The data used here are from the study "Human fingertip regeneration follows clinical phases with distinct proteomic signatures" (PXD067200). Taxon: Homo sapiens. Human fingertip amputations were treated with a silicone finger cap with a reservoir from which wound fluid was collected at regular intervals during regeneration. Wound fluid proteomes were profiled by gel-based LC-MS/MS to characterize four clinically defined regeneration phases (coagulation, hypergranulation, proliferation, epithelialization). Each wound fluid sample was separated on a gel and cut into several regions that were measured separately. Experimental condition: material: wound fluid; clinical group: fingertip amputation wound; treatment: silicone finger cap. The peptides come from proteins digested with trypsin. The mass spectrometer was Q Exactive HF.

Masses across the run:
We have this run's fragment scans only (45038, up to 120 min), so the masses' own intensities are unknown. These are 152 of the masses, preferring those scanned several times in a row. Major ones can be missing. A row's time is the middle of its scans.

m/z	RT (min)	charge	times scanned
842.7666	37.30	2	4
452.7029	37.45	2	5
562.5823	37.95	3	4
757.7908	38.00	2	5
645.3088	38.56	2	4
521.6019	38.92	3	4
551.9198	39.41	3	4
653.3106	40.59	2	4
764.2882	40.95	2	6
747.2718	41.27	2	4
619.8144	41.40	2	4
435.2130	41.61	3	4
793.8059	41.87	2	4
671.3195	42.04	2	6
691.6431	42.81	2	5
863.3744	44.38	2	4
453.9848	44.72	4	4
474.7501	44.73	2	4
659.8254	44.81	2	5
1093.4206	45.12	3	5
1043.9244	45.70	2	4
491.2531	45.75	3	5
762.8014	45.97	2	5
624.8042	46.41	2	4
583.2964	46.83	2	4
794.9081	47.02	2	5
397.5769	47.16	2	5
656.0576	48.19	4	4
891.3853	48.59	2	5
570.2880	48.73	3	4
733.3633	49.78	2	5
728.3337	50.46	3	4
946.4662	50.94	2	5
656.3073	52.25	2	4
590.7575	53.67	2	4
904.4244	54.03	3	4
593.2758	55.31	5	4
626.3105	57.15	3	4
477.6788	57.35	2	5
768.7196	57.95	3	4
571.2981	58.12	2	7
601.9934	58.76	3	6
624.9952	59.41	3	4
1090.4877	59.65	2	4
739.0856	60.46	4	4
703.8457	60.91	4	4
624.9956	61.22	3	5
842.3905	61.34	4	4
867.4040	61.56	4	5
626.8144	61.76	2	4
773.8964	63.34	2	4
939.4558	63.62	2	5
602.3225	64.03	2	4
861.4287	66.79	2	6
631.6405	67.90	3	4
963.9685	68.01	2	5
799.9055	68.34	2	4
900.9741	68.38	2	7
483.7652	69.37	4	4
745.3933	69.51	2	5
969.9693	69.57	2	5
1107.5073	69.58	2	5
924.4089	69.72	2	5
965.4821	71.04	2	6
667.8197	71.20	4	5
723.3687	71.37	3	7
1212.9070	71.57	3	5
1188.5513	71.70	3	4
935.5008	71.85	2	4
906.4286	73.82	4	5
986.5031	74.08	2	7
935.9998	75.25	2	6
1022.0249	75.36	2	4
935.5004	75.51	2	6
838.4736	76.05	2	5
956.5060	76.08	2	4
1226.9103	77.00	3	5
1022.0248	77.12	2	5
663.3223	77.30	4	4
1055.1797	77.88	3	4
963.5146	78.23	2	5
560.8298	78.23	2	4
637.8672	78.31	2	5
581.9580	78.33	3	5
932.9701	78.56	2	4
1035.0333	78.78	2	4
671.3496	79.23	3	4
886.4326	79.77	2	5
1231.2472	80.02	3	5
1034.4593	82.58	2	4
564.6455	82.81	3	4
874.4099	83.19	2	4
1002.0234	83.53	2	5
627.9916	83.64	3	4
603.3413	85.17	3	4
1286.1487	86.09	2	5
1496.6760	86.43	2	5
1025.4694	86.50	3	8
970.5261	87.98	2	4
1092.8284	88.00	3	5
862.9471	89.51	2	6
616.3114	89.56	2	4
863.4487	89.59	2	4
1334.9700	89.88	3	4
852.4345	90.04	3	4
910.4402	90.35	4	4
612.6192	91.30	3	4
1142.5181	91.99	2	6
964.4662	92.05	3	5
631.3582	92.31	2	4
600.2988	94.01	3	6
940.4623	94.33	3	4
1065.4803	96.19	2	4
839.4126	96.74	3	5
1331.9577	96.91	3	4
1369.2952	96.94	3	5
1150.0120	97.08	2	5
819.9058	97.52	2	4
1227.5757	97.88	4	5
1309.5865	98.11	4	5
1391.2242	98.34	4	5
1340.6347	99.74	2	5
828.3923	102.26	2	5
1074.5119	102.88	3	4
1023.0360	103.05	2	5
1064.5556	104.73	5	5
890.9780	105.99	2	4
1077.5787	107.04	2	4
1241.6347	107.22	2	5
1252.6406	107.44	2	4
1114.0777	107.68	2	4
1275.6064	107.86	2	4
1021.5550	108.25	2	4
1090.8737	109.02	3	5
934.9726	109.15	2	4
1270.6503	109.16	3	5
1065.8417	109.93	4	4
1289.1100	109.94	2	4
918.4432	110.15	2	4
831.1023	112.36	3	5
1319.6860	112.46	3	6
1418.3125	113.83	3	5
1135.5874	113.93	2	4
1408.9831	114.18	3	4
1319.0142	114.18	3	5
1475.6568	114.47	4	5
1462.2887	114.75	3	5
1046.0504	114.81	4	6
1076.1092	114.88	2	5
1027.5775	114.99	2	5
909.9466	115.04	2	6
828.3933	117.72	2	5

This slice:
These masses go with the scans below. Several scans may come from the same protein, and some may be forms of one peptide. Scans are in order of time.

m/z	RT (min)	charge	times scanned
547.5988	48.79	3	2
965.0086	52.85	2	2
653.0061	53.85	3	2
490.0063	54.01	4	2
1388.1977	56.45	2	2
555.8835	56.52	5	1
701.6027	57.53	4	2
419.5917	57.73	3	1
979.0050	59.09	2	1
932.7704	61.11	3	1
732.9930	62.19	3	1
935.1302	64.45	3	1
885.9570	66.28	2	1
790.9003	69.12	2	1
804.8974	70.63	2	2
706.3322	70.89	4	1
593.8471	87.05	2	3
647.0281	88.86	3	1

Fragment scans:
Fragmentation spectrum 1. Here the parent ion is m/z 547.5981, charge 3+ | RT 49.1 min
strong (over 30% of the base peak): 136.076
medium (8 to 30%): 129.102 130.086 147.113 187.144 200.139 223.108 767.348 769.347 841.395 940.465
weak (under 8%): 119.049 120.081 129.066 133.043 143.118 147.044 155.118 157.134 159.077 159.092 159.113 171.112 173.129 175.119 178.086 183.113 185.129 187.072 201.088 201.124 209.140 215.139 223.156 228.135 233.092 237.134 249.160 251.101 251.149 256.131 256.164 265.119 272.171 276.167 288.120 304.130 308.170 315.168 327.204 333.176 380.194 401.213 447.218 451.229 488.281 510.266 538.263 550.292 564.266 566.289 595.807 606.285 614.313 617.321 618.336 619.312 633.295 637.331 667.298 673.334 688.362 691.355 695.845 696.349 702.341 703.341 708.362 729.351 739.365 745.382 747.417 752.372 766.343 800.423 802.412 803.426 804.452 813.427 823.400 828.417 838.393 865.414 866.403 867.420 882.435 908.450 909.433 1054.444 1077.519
Assignments: y1 +K 147.11 | y3 +S[Formyl]A 333.18 | y4 +N 447.22 | y5 +W 633.30 | y7 +AH 841.40 | y8 +V 940.47 | y9 +H 1077.52 | y10²⁺ +L 595.81 | y12²⁺ +AE 695.85 | y13²⁺ +S 739.37 | b2 +YS 251.10 | b5 +AEL 564.27 | y1-H2O 129.10 | y1-NH3 130.09 | y2-H2O 200.14 | y2-NH3 201.12 | y3-H2O 315.17 | b2-H2O 233.09 | b3-H2O 304.13 | a2 223.11 | internal VA-CO 143.12 | internal SA 159.08 | internal VA 171.11 | internal S[Formyl]A 187.07 | internal AE 201.09 | internal HV-CO 209.14 | internal LH-CO 223.16 | internal HV 237.13 | internal LH 251.15 | internal SAE 288.12 | internal HVA 308.17 | internal ELH 380.19 | internal AELH 451.23 | imm Y 136.08 | imm W 159.09 | y12²⁺ iso1 696.35
Putative peptide: YSAELHVAHWNS[Formyl]AK
Confidence in the match: good, 90%
Source protein: Carbonic anhydrase 1 (CA1, P00915)

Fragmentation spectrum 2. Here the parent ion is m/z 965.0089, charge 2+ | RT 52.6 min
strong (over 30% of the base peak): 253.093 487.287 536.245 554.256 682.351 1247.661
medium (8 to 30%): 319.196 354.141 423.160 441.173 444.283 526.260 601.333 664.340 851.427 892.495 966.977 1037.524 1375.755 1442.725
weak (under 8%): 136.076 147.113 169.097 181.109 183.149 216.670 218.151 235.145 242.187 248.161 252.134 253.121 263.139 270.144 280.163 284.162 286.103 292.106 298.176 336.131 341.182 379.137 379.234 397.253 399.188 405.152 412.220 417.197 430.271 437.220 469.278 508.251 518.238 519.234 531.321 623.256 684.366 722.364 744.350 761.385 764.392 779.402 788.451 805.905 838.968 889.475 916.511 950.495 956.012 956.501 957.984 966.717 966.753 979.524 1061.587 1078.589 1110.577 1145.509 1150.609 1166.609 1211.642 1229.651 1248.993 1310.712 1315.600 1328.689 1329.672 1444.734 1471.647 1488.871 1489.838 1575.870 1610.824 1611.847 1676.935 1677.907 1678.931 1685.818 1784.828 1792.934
Assignments: y1 +K 147.11 | y2 +A 218.15 | y3 +T 319.20 | y5 +PA 487.29 | y6 +N 601.33 | y7 +Y 764.39 | y8 +S 851.43 | y9 +V 950.50 | y10 +S 1037.52 | y11 +I 1150.61 | y12 +P 1247.66 | y13 +K 1375.76 | y15 +SL 1575.87 | y15²⁺ 788.45 | y16 +T 1676.94 | y16²⁺ 838.97 | b2 +HD 253.09 | b3 +T 354.14 | b4 +S 441.17 | b5 +L 554.26 | b6 +K 682.35 | b7 +P 779.40 | b8 +I 892.50 | b9 +S 979.52 | b10 +V 1078.59 | b12 +SY 1328.69 | b13 +N 1442.73 | b15 +PA 1610.82 | b15²⁺ 805.91 | y5-H2O 469.28 | y12-H2O 1229.65 | b3-H2O 336.13 | b4-H2O 423.16 | b5-H2O 536.25 | b6-H2O 664.34 | b7-H2O 761.39 | a5 526.26 | precursor-H2O²⁺ 956.01 | precursor-NH3²⁺ 956.50 | internal PA 169.10 | internal LK 242.19 | internal PAT-H2O 252.13 | internal PAT 270.14 | internal PIS-H2O 280.16 | internal PIS 298.18 | internal PATA 341.18 | internal DTSL 417.20 | imm Y 136.08
Putative peptide: HDTSLKPISVSYNPATAK
Confidence in the match: firm, 99%
Source protein: Carbonic anhydrase 1 (CA1, P00915)

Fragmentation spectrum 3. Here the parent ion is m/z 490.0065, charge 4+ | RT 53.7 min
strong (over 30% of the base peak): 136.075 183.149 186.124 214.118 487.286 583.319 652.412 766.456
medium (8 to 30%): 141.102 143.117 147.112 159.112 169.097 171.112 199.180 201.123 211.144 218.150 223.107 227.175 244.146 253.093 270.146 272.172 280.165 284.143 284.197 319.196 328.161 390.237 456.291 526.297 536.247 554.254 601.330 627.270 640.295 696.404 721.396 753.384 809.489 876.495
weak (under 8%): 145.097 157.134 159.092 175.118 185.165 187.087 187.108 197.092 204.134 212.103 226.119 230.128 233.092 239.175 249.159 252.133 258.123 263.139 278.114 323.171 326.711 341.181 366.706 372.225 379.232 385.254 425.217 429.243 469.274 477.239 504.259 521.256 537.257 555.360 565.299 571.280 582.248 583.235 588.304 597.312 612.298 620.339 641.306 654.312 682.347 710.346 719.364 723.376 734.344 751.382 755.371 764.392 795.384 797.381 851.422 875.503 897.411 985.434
Relative to scan 2, the neutral mass is about 27.99 Da heavier. Recurring here: that scan's b6, y1, y2, y3, y5, y6, y7 and y8.
Assignments: y1 +K 147.11 | y2 +A 218.15 | y3 +T 319.20 | y4 +A 390.24 | y5 +P 487.29 | y5²⁺ 244.15 | y6 +N 601.33 | y7 +Y 764.39 | y8 +S 851.42 | b2 +HD 253.09 | b5 +TSL 554.25 | b6 +K 682.35 | b9²⁺ +PIS[Formyl] 504.26 | b11²⁺ +VS 597.31 | y2-NH3 201.12 | y4-H2O 372.23 | y4-NH3²⁺ 187.11 | y5-H2O 469.27 | y6-H2O 583.32 | b5-H2O 536.25 | b11-H2O²⁺ 588.30 | internal PAT-H2O 252.13 | internal PAT 270.15 | internal PATA 341.18 | imm Y 136.08
Putative peptide: HDTSLKPIS[Formyl]VSYNPATAK
Confidence in the match: tentative, 60%
Could also be: HDTSLK[Formyl]PISVSYNPATAK (speculative, 10%); HDTS[Formyl]LKPISVSYNPATAK (speculative, 5%)
Source protein: Carbonic anhydrase 1 (CA1, P00915), if the peptide is right

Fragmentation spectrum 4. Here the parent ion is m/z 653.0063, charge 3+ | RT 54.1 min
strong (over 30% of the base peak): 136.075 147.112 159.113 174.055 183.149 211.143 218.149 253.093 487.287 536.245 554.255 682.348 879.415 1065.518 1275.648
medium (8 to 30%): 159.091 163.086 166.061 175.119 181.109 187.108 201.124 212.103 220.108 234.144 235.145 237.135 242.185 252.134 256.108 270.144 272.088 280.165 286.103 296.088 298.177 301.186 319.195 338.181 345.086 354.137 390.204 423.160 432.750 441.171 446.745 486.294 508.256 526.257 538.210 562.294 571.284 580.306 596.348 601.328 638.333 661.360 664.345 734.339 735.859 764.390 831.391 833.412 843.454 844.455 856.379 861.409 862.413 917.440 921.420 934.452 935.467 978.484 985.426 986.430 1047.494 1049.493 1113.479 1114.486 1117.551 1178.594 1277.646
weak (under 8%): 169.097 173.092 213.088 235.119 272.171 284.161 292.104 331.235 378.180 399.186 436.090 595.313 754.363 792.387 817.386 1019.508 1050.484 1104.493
Compared with scan 2, this peptide measures about 27.99 Da heavier. The peaks in common include scan 2's b5, b6, y1, y2, y3, y5, y6 and y7. Shifted by that mass: scan 2's y8 to 879.42, y9 to 978.48, y10 to 1065.52, y11 to 1178.59, y12 to 1275.65.
Assignments: y1 +K 147.11 | y2 +A 218.15 | y3 +T 319.20 | y5 +PA 487.29 | y6 +N 601.33 | y7 +Y 764.39 | y8 +S[Formyl] 879.42 | y9 +V 978.48 | y10 +S 1065.52 | y11 +I 1178.59 | y12 +P 1275.65 | y12²⁺ 638.33 | b2 +HD 253.09 | b3 +T 354.14 | b4 +S 441.17 | b5 +L 554.26 | b6 +K 682.35 | b7²⁺ +P 390.20 | b8²⁺ +I 446.75 | b13²⁺ 735.86 | y2-NH3 201.12 | y3-H2O 301.19 | y4-NH3²⁺ 187.11 | y5-H2O²⁺ 235.15 | y8-H2O 861.41 | y10-H2O 1047.49 | y16-NH3²⁺ 844.46 | b4-H2O 423.16 | b5-H2O 536.25 | b6-H2O 664.35 | a5 526.26 | internal PA 169.10 | internal AT 173.09 | internal PI-CO 183.15 | internal PI 211.14 | internal NP 212.10 | internal LK 242.19 | internal PAT-H2O 252.13 | internal PAT 270.14 | internal PIS-H2O 280.17 | internal PIS 298.18 | imm Y 136.08 | y8-H2O iso1 862.41
Putative peptide: HDTSLKPISVS[Formyl]YNPATAK
Confidence in the match: good, 90%
Source protein: Carbonic anhydrase 1 (CA1, P00915)

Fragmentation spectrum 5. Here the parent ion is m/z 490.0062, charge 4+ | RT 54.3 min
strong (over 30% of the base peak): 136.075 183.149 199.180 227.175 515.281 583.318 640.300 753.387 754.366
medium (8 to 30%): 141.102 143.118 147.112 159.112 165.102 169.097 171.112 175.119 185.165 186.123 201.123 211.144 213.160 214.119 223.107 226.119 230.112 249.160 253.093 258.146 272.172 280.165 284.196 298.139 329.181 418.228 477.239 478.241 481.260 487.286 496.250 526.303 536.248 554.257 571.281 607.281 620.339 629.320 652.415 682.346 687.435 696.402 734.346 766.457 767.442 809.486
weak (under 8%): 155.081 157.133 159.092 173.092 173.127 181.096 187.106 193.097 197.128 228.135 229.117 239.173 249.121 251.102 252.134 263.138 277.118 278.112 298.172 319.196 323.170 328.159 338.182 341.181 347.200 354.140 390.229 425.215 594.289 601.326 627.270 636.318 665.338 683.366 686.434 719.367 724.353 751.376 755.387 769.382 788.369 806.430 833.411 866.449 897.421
Same neutral mass as scan 4, at another charge and at about the same time. A modification may sit on another residue here, which would move the fragments between the two sites. Shared peaks include scan 4's b2, b3, b5, b6 and y1.
Assignments: y1 +K 147.11 | y4 +AT[Formyl]A 418.23 | y5 +P 515.28 | y5²⁺ 258.15 | y6 +N 629.32 | b2 +HD 253.09 | b3 +T 354.14 | b5 +SL 554.26 | b6 +K 682.35 | b8³⁺ +PI 298.17 | b11²⁺ +SVS 583.32 | y2-NH3 201.12 | y3-H2O 329.18 | b5-H2O 536.25 | b9-H2O²⁺ 481.26 | internal PAT[Formyl] 298.14 | imm Y 136.08
Putative peptide: HDTSLKPISVSYNPAT[Formyl]AK
Confidence in the match: tentative, 60%
Could also be: HDTSLKPIS[Formyl]VSYNPATAK (speculative, 10%); HDTSLKPISVSYNPATAK[Formyl] (speculative, 10%)
Source protein: Carbonic anhydrase 1 (CA1, P00915), if the peptide is right

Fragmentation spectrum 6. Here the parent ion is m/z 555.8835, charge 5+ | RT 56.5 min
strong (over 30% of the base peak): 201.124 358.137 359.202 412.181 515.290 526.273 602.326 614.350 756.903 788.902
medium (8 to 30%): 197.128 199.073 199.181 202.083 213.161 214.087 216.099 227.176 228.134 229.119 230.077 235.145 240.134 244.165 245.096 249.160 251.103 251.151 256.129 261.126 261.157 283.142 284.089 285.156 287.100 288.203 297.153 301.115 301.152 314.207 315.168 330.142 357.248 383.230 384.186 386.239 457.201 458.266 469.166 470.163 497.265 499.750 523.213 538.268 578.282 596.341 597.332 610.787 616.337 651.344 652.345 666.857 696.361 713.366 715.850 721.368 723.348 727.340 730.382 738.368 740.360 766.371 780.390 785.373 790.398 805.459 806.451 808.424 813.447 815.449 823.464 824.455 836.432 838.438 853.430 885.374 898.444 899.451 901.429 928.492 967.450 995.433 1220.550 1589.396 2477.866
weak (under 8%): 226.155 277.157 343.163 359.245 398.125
Assignments: y3 +PLK 357.25 | y11²⁺ 666.86 | y13²⁺ +PM[Oxidation] 788.90 | y13³⁺ 526.27 | y14²⁺ +V 838.44 | b2 +SL 201.12 | b3 +L 314.21 | b6 +SNV 614.35 | y13-CH4SO²⁺ 756.90 | y13-NH3²⁺ 780.39 | b4-H2O 383.23 | b5-H2O 497.27 | b6-H2O 596.34 | b6-NH3 597.33 | internal SNV-H2O 283.14 | internal NAV 285.16 | internal GDN 287.10 | internal LSN-H2O 297.15 | internal DNA 301.12 | internal SNV 301.15 | internal LSN 315.17 | internal NVE 343.16 | internal GDNA 358.14
Putative peptide: SLLSNVEGDNAVPM[Oxidation]QHNNRPTQPLK
Confidence in the match: good, 85%
Source protein: Carbonic anhydrase 1 (CA1, P00915)

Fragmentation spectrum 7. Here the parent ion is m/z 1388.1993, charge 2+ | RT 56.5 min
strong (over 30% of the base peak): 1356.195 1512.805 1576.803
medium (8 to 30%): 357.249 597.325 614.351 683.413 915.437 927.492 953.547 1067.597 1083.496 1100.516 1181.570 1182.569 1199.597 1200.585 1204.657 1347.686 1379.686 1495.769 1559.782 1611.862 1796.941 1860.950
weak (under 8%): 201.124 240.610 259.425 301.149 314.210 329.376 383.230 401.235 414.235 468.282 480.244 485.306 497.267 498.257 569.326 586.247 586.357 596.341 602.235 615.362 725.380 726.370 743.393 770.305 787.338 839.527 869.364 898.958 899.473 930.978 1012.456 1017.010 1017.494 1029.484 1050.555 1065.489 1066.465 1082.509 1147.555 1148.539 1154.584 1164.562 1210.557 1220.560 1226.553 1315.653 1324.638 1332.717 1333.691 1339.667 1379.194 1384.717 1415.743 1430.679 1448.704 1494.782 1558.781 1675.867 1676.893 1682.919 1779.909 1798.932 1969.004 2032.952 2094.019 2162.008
Same neutral mass as scan 6, at another charge and at about the same time. Shared peaks include scan 6's b2, b3, b6 and y3.
Assignments: y3 +PLK 357.25 | y4 +Q 485.31 | y5 +T 586.36 | y6 +P 683.41 | y8 +NR 953.55 | y9 +N 1067.60 | y10 +H 1204.66 | y11 +Q 1332.72 | y13 +PM[Oxidation] 1576.80 | y14 +V 1675.87 | y16 +NA 1860.95 | y16²⁺ 930.98 | y18²⁺ +GD 1017.01 | y19 +E 2162.01 | b2 +SL 201.12 | b3 +L 314.21 | b4 +S 401.24 | b6 +NV 614.35 | b7 +E 743.39 | b9 +GD 915.44 | b10 +N 1029.48 | b11 +A 1100.52 | b12 +V 1199.60 | y4-NH3 468.28 | y5-NH3 569.33 | y9-NH3 1050.56 | y12-CH4SO 1415.74 | y13-CH4SO 1512.81 | y13-H2O 1558.78 | y13-NH3 1559.78 | y14-CH4SO 1611.86 | y16-CH4SO 1796.94 | y18-CH4SO 1969.00 | b4-H2O 383.23 | b5-H2O 497.27 | b5-NH3 498.26 | b6-H2O 596.34 | b6-NH3 597.33 | b7-H2O 725.38 | b7-NH3 726.37 | b10-NH3 1012.46 | b11-H2O 1082.51 | b11-NH3 1083.50 | b12-H2O 1181.57 | b12-NH3 1182.57 | precursor-CH4SO²⁺ 1356.20 | precursor-H2O²⁺ 1379.19 | precursor-NH3²⁺ 1379.69 | internal SNV 301.15 | internal LSNV 414.24
Putative peptide: SLLSNVEGDNAVPM[Oxidation]QHNNRPTQPLK
Confidence in the match: firm, 99%
Source protein: Carbonic anhydrase 1 (CA1, P00915)

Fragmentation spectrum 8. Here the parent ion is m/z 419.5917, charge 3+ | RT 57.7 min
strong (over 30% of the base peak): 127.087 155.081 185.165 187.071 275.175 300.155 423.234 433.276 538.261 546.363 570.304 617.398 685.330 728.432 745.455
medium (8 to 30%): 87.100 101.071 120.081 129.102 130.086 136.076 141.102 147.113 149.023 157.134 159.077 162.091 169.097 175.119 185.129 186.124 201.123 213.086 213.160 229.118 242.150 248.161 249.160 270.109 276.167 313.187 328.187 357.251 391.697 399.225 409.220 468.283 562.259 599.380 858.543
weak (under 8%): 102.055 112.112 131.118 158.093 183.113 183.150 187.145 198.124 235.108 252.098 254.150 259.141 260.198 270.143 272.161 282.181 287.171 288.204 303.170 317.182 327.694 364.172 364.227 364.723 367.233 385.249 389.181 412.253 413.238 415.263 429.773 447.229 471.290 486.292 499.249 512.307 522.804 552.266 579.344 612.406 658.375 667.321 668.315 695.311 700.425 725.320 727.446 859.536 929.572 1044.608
Assignments: y1 +K 147.11 | y2 +T 248.16 | y3 +K[Carbamidomethyl] 433.28 | y4 +I 546.36 | y5 +A 617.40 | y6 +Q 745.46 | y7 +L 858.54 | y7²⁺ 429.77 | y8 +A 929.57 | y9 +D 1044.61 | y9²⁺ 522.80 | y10²⁺ +L 579.34 | b2 +VL 213.16 | b3 +D 328.19 | b4 +A 399.23 | b5 +L 512.31 | y1-H2O 129.10 | y1-NH3 130.09 | y3-H2O 415.26 | y5-H2O 599.38 | y6-H2O 727.45 | y6-NH3 728.43 | y6-H2O²⁺ 364.23 | y6-NH3²⁺ 364.72 | a2 185.17 | internal LDA 300.16 | internal ALQ 313.19 | internal LDAL 413.24 | internal AIK[Carbamidomethyl]T 471.29 | imm Q 101.07
Putative peptide: VLDALQAIK[Carbamidomethyl]TK
Confidence in the match: good, 90%
Source protein: Carbonic anhydrase 1 (CA1, P00915)

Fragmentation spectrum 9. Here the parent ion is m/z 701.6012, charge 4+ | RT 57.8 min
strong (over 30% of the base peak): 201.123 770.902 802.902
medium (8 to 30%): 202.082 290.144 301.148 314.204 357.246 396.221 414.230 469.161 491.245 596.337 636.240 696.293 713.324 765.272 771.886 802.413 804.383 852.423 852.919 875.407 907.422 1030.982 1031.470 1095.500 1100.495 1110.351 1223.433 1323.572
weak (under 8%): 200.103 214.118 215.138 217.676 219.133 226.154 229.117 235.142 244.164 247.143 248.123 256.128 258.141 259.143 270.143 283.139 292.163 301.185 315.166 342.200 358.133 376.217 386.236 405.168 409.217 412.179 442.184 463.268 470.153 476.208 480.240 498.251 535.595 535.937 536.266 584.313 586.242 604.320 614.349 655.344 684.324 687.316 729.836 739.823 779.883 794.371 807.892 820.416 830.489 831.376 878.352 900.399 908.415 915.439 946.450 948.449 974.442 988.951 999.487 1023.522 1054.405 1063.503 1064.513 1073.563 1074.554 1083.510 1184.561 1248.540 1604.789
Assignments: none
Putative peptide: unidentified

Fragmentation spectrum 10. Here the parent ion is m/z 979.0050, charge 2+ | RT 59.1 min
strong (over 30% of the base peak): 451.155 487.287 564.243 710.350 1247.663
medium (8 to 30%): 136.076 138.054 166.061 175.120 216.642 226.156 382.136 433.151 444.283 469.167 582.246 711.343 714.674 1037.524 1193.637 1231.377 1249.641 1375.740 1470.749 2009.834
Assignments: y5 487.29 | y10 1037.52 | y12 +PI 1247.66 | b1 +[Formyl]-H 166.06 | b3 +DT 382.14 | b4 +S 469.17 | b5 +L 582.25 | b6 +K 710.35 | b4-H2O 451.16 | b5-H2O 564.24 | internal KP 226.16 | imm Y 136.08
Putative peptide: [Formyl]-HDTSLKPISVSYNPATAK
Confidence in the match: tentative, 40%
Source protein: Carbonic anhydrase 1 (CA1, P00915), if the peptide is right

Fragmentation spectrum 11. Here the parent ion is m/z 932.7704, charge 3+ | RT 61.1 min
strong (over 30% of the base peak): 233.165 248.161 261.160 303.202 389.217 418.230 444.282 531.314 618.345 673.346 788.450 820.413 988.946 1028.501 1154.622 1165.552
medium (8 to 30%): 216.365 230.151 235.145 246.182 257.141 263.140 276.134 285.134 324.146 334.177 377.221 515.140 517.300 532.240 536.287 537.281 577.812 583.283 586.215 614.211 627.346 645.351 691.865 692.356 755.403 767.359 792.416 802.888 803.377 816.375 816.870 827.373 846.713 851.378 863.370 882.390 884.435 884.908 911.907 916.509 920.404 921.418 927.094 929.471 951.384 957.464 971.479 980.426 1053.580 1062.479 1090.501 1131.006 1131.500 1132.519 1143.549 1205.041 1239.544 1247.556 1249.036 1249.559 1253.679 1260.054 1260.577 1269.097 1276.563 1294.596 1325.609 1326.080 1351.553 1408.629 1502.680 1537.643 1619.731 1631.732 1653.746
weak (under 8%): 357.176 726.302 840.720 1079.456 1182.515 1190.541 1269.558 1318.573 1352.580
Assignments: y2 +VK 246.18 | y3 +G 303.20 | y4 +D 418.23 | y5 +V 517.30 | y6 +T 618.35 | y7 +H 755.40 | y8 +E 884.44 | y9 +S 971.48 | y10 +G 1028.50 | y11 +H 1165.55 | y11²⁺ 583.28 | y12 +E 1294.60 | y13 +N 1408.63 | y16 +GST 1653.75 | y16²⁺ 827.37 | y17²⁺ +W 920.40 | y18²⁺ +H 988.95 | y19²⁺ +F 1062.48 | y20²⁺ +H 1131.01 | b2 +LF 261.16 | b3 +Q 389.22 | b4 +F 536.29 | b5 +H 673.35 | b6 +F 820.41 | b7 +H 957.46 | b8 +W 1143.55 | b12 1502.68 | b13 +E 1631.73 | b13²⁺ 816.38 | b14²⁺ +H 884.91 | b21²⁺ 1247.56 | b23²⁺ +GV 1325.61 | y17-NH3²⁺ 911.91 | y18-NH3²⁺ 980.43 | y22-NH3²⁺ 1260.05 | b6-NH3 803.38 | b19-H2O²⁺ 1131.50 | a2 233.17 | a5 645.35 | a6 792.42 | a7 929.47 | precursor-NH3³⁺ 927.09 | internal FH-CO 257.14 | internal FQ 276.13 | internal FH 285.13 | internal HW 324.15 | b13²⁺ iso1 816.87
Putative peptide: LFQFHFHWGSTNEHGSEHTVDGVK
Confidence in the match: firm, 99%
Source protein: Carbonic anhydrase 1 (CA1, P00915)

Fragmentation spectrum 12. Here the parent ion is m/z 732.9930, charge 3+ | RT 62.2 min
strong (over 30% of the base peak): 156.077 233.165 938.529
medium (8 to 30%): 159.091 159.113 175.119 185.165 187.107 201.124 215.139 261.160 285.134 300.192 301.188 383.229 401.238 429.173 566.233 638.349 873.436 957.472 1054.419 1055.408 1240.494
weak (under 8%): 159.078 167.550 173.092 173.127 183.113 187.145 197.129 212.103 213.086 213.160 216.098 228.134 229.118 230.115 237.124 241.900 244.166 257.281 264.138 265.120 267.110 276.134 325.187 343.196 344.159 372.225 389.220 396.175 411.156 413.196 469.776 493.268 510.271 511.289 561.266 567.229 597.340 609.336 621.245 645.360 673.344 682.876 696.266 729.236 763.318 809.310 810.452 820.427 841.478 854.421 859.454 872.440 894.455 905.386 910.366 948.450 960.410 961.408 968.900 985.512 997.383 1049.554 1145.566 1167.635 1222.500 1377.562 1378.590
Compared with scan 11, this peptide measures about 599.33 Da lighter. The peaks in common include scan 11's b2, b3, b5, b6 and b7. Moved by the same mass: scan 11's y7 to 156.08 (y1 here), y10 to 429.17 (y4 here), y11 to 566.23 (y5 here), y13 to 809.31 (y7 here), y16 to 1054.42 (y10 here).
Assignments: y1 +H 156.08 | y4 +GSE 429.17 | y5 +H 566.23 | y7 +NE 809.31 | y8 +T 910.37 | y9 +S 997.38 | y10 +G 1054.42 | y11 +W 1240.49 | y12 +H 1377.56 | y16²⁺ 968.90 | b2 +LF 261.16 | b3 +Q 389.22 | b5 +FH 673.34 | b6 +F 820.43 | b7 +H 957.47 | y2-H2O 267.11 | y4-H2O 411.16 | y11-H2O 1222.50 | y16-NH3²⁺ 960.41 | a2 233.17 | internal QFH 413.20 | imm W 159.09
Putative peptide: LFQFHFHWGSTNEHGSEH
Confidence in the match: firm, 99%
Source protein: Carbonic anhydrase 1 (CA1, P00915)

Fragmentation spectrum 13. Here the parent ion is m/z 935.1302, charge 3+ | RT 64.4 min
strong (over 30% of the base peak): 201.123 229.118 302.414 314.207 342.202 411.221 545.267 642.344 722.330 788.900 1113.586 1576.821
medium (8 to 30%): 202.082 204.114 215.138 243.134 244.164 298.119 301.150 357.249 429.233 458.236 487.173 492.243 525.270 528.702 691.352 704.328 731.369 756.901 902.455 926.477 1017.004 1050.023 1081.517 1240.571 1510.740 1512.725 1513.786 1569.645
Assignments: y3 +PLK 357.25 | y13²⁺ 788.90 | y18²⁺ 1017.00 | y19²⁺ +E 1081.52 | b2 +[Formyl]-SL 229.12 | b3 +L 342.20 | b4 +S 429.23 | b6 +NV 642.34 | y12-H2O²⁺ 731.37 | y13-CH4SO²⁺ 756.90 | b4-H2O 411.22 | b5-H2O 525.27 | a2 201.12 | a3 314.21 | internal SN 202.08 | internal SNV 301.15
Putative peptide: [Formyl]-SLLSNVEGDNAVPM[Oxidation]QHNNRPTQPLK
Confidence in the match: speculative, 25%
Could also be: S[Formyl]LLSNVEGDNAVPM[Oxidation]QHNNRPTQPLK (speculative, 5%); SLLS[Formyl]NVEGDNAVPM[Oxidation]QHNNRPTQPLK (speculative, 5%)
Source protein: Carbonic anhydrase 1 (CA1, P00915), if the peptide is right

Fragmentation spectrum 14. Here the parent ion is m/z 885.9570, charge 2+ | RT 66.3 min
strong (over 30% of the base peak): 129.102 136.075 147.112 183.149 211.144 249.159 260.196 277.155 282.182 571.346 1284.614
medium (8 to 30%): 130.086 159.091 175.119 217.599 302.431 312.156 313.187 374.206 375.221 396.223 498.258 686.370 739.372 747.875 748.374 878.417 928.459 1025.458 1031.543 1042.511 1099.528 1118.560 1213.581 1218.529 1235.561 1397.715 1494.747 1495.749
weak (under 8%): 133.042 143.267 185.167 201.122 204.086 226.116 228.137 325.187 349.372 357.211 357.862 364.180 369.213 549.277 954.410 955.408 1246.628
Assignments: y1 +K 147.11 | y2 +I 260.20 | y3 +D 375.22 | y5 +PV 571.35 | y6 +S[Formyl] 686.37 | y8 +NQ 928.46 | y9 +N 1042.51 | y10 +G 1099.53 | y11 +N 1213.58 | y12 +A 1284.61 | y13 +I 1397.72 | y14 +P 1494.75 | y14²⁺ 747.88 | b2 +LY 277.16 | b3 +P 374.21 | y1-H2O 129.10 | y1-NH3 130.09 | y3-H2O 357.21 | y14-NH3²⁺ 739.37 | a2 249.16 | internal PI-CO 183.15 | internal PI 211.14 | internal PIA 282.18 | internal S[Formyl]PV 312.16 | internal PIAN 396.22 | imm Y 136.08 | y14²⁺ iso1 748.37 | y14 iso1 1495.75
Putative peptide: LYPIANGNNQS[Formyl]PVDIK
Confidence in the match: good, 90%
Source protein: Carbonic anhydrase 1 (CA1, P00915)

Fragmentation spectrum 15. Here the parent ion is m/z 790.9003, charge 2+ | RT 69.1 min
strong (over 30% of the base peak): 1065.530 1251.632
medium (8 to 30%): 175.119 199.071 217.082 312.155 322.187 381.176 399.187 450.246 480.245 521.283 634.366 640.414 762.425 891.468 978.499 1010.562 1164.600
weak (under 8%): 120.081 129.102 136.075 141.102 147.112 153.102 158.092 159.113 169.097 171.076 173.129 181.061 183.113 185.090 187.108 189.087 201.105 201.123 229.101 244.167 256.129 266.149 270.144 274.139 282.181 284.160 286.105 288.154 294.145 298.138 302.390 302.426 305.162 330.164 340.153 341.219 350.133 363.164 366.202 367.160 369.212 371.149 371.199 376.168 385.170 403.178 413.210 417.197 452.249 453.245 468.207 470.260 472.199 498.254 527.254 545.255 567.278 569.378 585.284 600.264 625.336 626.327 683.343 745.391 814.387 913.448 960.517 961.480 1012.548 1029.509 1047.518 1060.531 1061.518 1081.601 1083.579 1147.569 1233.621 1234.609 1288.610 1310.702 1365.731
Assignments: y1 +R 175.12 | y2 +F 322.19 | y3 +Q 450.25 | y4 +A 521.28 | y5 +L 634.37 | y6 +Q 762.43 | y7 +E 891.47 | y8 +S 978.50 | y9 +S 1065.53 | y10 +V 1164.60 | y11 +S 1251.63 | b2 +ES 217.08 | b3 +I 330.16 | b4 +S 417.20 | y1-NH3 158.09 | y2-NH3 305.16 | y6-NH3 745.39 | y8-NH3 961.48 | y9-H2O 1047.52 | y10-NH3 1147.57 | y11-H2O 1233.62 | y11-NH3 1234.61 | b2-H2O 199.07 | b3-H2O 312.16 | b4-H2O 399.19 | b5-H2O 498.25 | b6-H2O 585.28 | a2 189.09 | internal SV-CO 159.11 | internal SV-H2O 169.10 | internal SI-CO 173.13 | internal SI-H2O 183.11 | internal SV 187.11 | internal SI 201.12 | internal SVS-H2O 256.13 | internal SIS-H2O 270.14 | internal SVS 274.14 | internal SIS 288.15 | imm F 120.08
Putative peptide: ESISVSSEQLAQFR
Confidence in the match: firm, 99%
Source protein: Carbonic anhydrase 1 (CA1, P00915)

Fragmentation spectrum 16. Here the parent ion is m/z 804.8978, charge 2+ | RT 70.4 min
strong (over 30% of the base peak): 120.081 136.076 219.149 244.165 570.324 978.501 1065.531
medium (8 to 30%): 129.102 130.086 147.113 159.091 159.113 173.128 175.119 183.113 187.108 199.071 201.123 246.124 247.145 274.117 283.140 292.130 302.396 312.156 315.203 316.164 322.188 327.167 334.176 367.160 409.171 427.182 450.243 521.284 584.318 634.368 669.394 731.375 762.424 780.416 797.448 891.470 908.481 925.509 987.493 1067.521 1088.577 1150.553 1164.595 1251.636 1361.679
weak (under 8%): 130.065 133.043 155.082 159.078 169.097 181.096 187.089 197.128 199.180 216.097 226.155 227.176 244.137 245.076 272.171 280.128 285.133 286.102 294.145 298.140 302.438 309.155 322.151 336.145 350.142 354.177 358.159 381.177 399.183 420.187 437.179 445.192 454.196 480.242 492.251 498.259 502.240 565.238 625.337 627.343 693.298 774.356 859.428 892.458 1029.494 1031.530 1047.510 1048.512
Compared with scan 15, this peptide measures about 27.99 Da heavier. The peaks in common include that scan's y4, y5, y6, y7, y8, y9, y10 and y11. Moved by the same mass: that scan's b2 to 245.08, b3 to 358.16, b4 to 445.19.
Assignments: y1 +R 175.12 | y2 +F 322.19 | y3 +Q 450.24 | y4 +A 521.28 | y5 +L 634.37 | y6 +Q 762.42 | y7 +E 891.47 | y8 +S 978.50 | y9 +S 1065.53 | y10 +V 1164.60 | y11 +S 1251.64 | b2 +ES[Formyl] 245.08 | b3 +I 358.16 | b4 +S 445.19 | y9-H2O 1047.51 | y9-NH3 1048.51 | y13-H2O²⁺ 731.38 | b4-H2O 427.18 | imm F 120.08
Putative peptide: ES[Formyl]ISVSSEQLAQFR
Confidence in the match: tentative, 50%
Could also be: [Formyl]-ESISVSSEQLAQFR (speculative, 20%); ESIS[Formyl]VSSEQLAQFR (speculative, 20%)
Source protein: Carbonic anhydrase 1 (CA1, P00915)

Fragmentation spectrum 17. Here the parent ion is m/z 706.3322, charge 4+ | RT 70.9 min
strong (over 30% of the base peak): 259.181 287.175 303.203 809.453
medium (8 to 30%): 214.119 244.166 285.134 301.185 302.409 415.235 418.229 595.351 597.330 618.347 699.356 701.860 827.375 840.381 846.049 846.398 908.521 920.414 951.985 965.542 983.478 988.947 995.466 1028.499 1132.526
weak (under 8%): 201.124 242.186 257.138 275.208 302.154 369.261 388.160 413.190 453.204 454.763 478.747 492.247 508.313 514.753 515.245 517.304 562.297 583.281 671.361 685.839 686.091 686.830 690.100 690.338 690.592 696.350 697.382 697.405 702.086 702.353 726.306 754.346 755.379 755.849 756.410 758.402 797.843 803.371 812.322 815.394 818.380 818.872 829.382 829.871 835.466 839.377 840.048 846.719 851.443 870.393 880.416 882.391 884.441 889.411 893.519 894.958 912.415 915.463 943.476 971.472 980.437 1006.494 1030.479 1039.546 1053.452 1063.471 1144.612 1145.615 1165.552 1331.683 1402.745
Compared with scan 11, the neutral mass is about 26.01 Da heavier. Shared peaks include scan 11's y8, y9, y10, y11, y11²⁺, y16²⁺, y17²⁺ and y18²⁺. Moved by the same mass: that scan's b2 to 287.18, b3 to 415.24, b4 to 562.30, b5 to 699.36, b7 to 983.48.
Assignments: y3 +GVK 303.20 | y4 +D 418.23 | y5 +V 517.30 | y6 +T 618.35 | y8 +EH 884.44 | y9 +S 971.47 | y10 +G 1028.50 | y10²⁺ 514.75 | y11 +H 1165.55 | y11²⁺ 583.28 | y16²⁺ 827.38 | y17²⁺ +W 920.41 | y18²⁺ +H 988.95 | y20³⁺ +HF 754.35 | y21³⁺ +F 803.37 | y22³⁺ +Q 846.05 | b2 +[Delta:H(2)C(2)]-LF 287.18 | b3 +Q 415.24 | b4 +F 562.30 | b5 +H 699.36 | b7 +FH 983.48 | b7²⁺ 492.25 | b13²⁺ 829.38 | y16-H2O²⁺ 818.38 | y16-NH3²⁺ 818.87 | y18-NH3²⁺ 980.44 | b12-H2O²⁺ 755.85 | b14-NH3²⁺ 889.41 | a2 259.18 | a5 671.36 | precursor-NH3⁴⁺ 702.09 | internal TV 201.12 | internal FH-CO 257.14 | internal FH 285.13 | internal QFH 413.19
Putative peptide: [Delta:H(2)C(2)]-LFQFHFHWGSTNEHGSEHTVDGVK
Confidence in the match: fair, 80%
Source protein: Carbonic anhydrase 1 (CA1, P00915), if the peptide is right

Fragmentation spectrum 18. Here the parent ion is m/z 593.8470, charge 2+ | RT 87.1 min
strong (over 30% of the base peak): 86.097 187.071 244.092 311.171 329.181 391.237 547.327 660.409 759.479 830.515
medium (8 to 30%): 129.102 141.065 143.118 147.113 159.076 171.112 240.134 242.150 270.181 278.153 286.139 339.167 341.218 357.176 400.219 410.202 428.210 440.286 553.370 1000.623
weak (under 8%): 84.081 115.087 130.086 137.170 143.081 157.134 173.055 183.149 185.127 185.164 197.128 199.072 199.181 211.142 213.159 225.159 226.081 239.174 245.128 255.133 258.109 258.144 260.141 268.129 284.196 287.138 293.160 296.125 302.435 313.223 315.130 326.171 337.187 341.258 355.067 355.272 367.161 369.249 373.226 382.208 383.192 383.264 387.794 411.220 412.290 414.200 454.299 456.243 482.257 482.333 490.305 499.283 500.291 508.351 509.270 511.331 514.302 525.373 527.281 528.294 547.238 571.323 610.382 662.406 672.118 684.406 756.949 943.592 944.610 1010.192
Assignments: y1 +K 147.11 | y2 +M 278.15 | y3 +L 391.24 | y4 +V 490.31 | y5 +G 547.33 | y6 +I 660.41 | y7 +V 759.48 | y8 +A 830.52 | y9 +L 943.59 | y10 +G 1000.62 | b2 +AD 187.07 | b3 +G 244.09 | b4 +L 357.18 | b5 +A 428.21 | b6 +V 527.28 | y1-H2O 129.10 | y1-NH3 130.09 | y2-H2O 260.14 | y3-H2O 373.23 | b3-H2O 226.08 | b4-H2O 339.17 | b5-H2O 410.20 | b6-H2O 509.27 | a2 159.08 | a4 329.18 | a5 400.22 | a6 499.28 | internal GL-CO 143.12 | internal LA-CO 157.13 | internal GL 171.11 | internal DG 173.06 | internal LA 185.13 | internal VI-CO 185.16 | internal VI 213.16 | internal GLA 242.15 | internal VIG 270.18 | internal LAV 284.20 | internal DGL 286.14 | internal GLAV 341.22 | internal VIGV 369.25 | internal IGVL 383.26 | imm K-NH3 84.08 | imm L/I 86.10
Putative peptide: ADGLAVIGVLMK
Confidence in the match: firm, 99%
Source protein: Carbonic anhydrase 1 (CA1, P00915)

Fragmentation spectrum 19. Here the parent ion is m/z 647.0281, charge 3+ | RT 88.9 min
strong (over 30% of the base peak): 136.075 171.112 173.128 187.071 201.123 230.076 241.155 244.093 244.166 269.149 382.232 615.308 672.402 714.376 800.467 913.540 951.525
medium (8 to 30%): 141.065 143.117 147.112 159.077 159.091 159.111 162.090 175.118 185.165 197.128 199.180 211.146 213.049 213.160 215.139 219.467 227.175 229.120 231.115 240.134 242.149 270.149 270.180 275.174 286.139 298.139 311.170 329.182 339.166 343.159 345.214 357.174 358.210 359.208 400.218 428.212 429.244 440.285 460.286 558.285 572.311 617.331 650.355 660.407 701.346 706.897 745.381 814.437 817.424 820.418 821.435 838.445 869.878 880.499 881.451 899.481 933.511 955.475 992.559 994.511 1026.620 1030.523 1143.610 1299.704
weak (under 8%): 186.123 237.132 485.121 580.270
Against scan 18, this peptide measures about 752.38 Da heavier. The peaks in common include that scan's b2, b3, b4, b5 and y1. Shifted by that mass: scan 18's y2 to 1030.52 (y9 here), y3 to 1143.61 (y10 here), y5 to 1299.70 (y12 here).
Assignments: y1 +K 147.11 | y2 +P 244.17 | y3 +N 358.21 | y4 +A 429.24 | y5 +E 558.29 | y6 +G 615.31 | y7 +V 714.38 | y9 +MK[Carbamidomethyl] 1030.52 | y10 +L 1143.61 | y10²⁺ 572.31 | y12 +GV 1299.70 | y12²⁺ 650.36 | y13²⁺ +I 706.90 | b2 +AD 187.07 | b3 +G 244.09 | b4 +L 357.17 | b5 +A 428.21 | b4-H2O 339.17 | a2 159.08 | a4 329.18 | a5 400.22 | internal GLA 242.15 | internal VIG 270.18 | internal DGL 286.14
Putative peptide: ADGLAVIGVLMK[Carbamidomethyl]VGEANPK
Confidence in the match: fair, 70%
Source protein: Carbonic anhydrase 1 (CA1, P00915), if the peptide is right

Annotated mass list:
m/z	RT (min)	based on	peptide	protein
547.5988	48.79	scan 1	YSAELHVAHWNS[Formyl]AK	CA1
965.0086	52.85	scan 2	HDTSLKPISVSYNPATAK	CA1
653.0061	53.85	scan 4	HDTSLKPISVS[Formyl]YNPATAK	CA1
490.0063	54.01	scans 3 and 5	HDTSLKPIS[Formyl]VSYNPATAK (uncertain)	CA1, if the peptide is right
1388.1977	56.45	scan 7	SLLSNVEGDNAVPM[Oxidation]QHNNRPTQPLK	CA1
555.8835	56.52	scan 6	SLLSNVEGDNAVPM[Oxidation]QHNNRPTQPLK	CA1
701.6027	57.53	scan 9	not assigned	-
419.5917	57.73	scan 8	VLDALQAIK[Carbamidomethyl]TK	CA1
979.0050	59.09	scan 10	[Formyl]-HDTSLKPISVSYNPATAK (only a guess)	CA1, if the peptide is right
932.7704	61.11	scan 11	LFQFHFHWGSTNEHGSEHTVDGVK	CA1
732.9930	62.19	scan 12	LFQFHFHWGSTNEHGSEH	CA1
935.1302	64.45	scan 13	[Formyl]-SLLSNVEGDNAVPM[Oxidation]QHNNRPTQPLK (only a guess)	CA1, if the peptide is right
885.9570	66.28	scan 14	LYPIANGNNQS[Formyl]PVDIK	CA1
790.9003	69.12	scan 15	ESISVSSEQLAQFR	CA1
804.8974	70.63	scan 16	ES[Formyl]ISVSSEQLAQFR (site uncertain)	CA1
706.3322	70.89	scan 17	[Delta:H(2)C(2)]-LFQFHFHWGSTNEHGSEHTVDGVK (uncertain)	CA1, if the peptide is right
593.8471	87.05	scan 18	ADGLAVIGVLMK	CA1
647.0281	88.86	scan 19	ADGLAVIGVLMK[Carbamidomethyl]VGEANPK (uncertain)	CA1, if the peptide is right

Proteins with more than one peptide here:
- Scans 1, 2, 4, 6, 7, 8, 11, 12, 14, 15, 16 and 18: 9 peptides of Carbonic anhydrase 1 (CA1, P00915). These scans cover residues 20-35, 41-58, 91-128, 139-150, 161-171 and 215-253 of its 261 residues. Scans 3, 5, 10, 13, 17 and 19 may belong here too.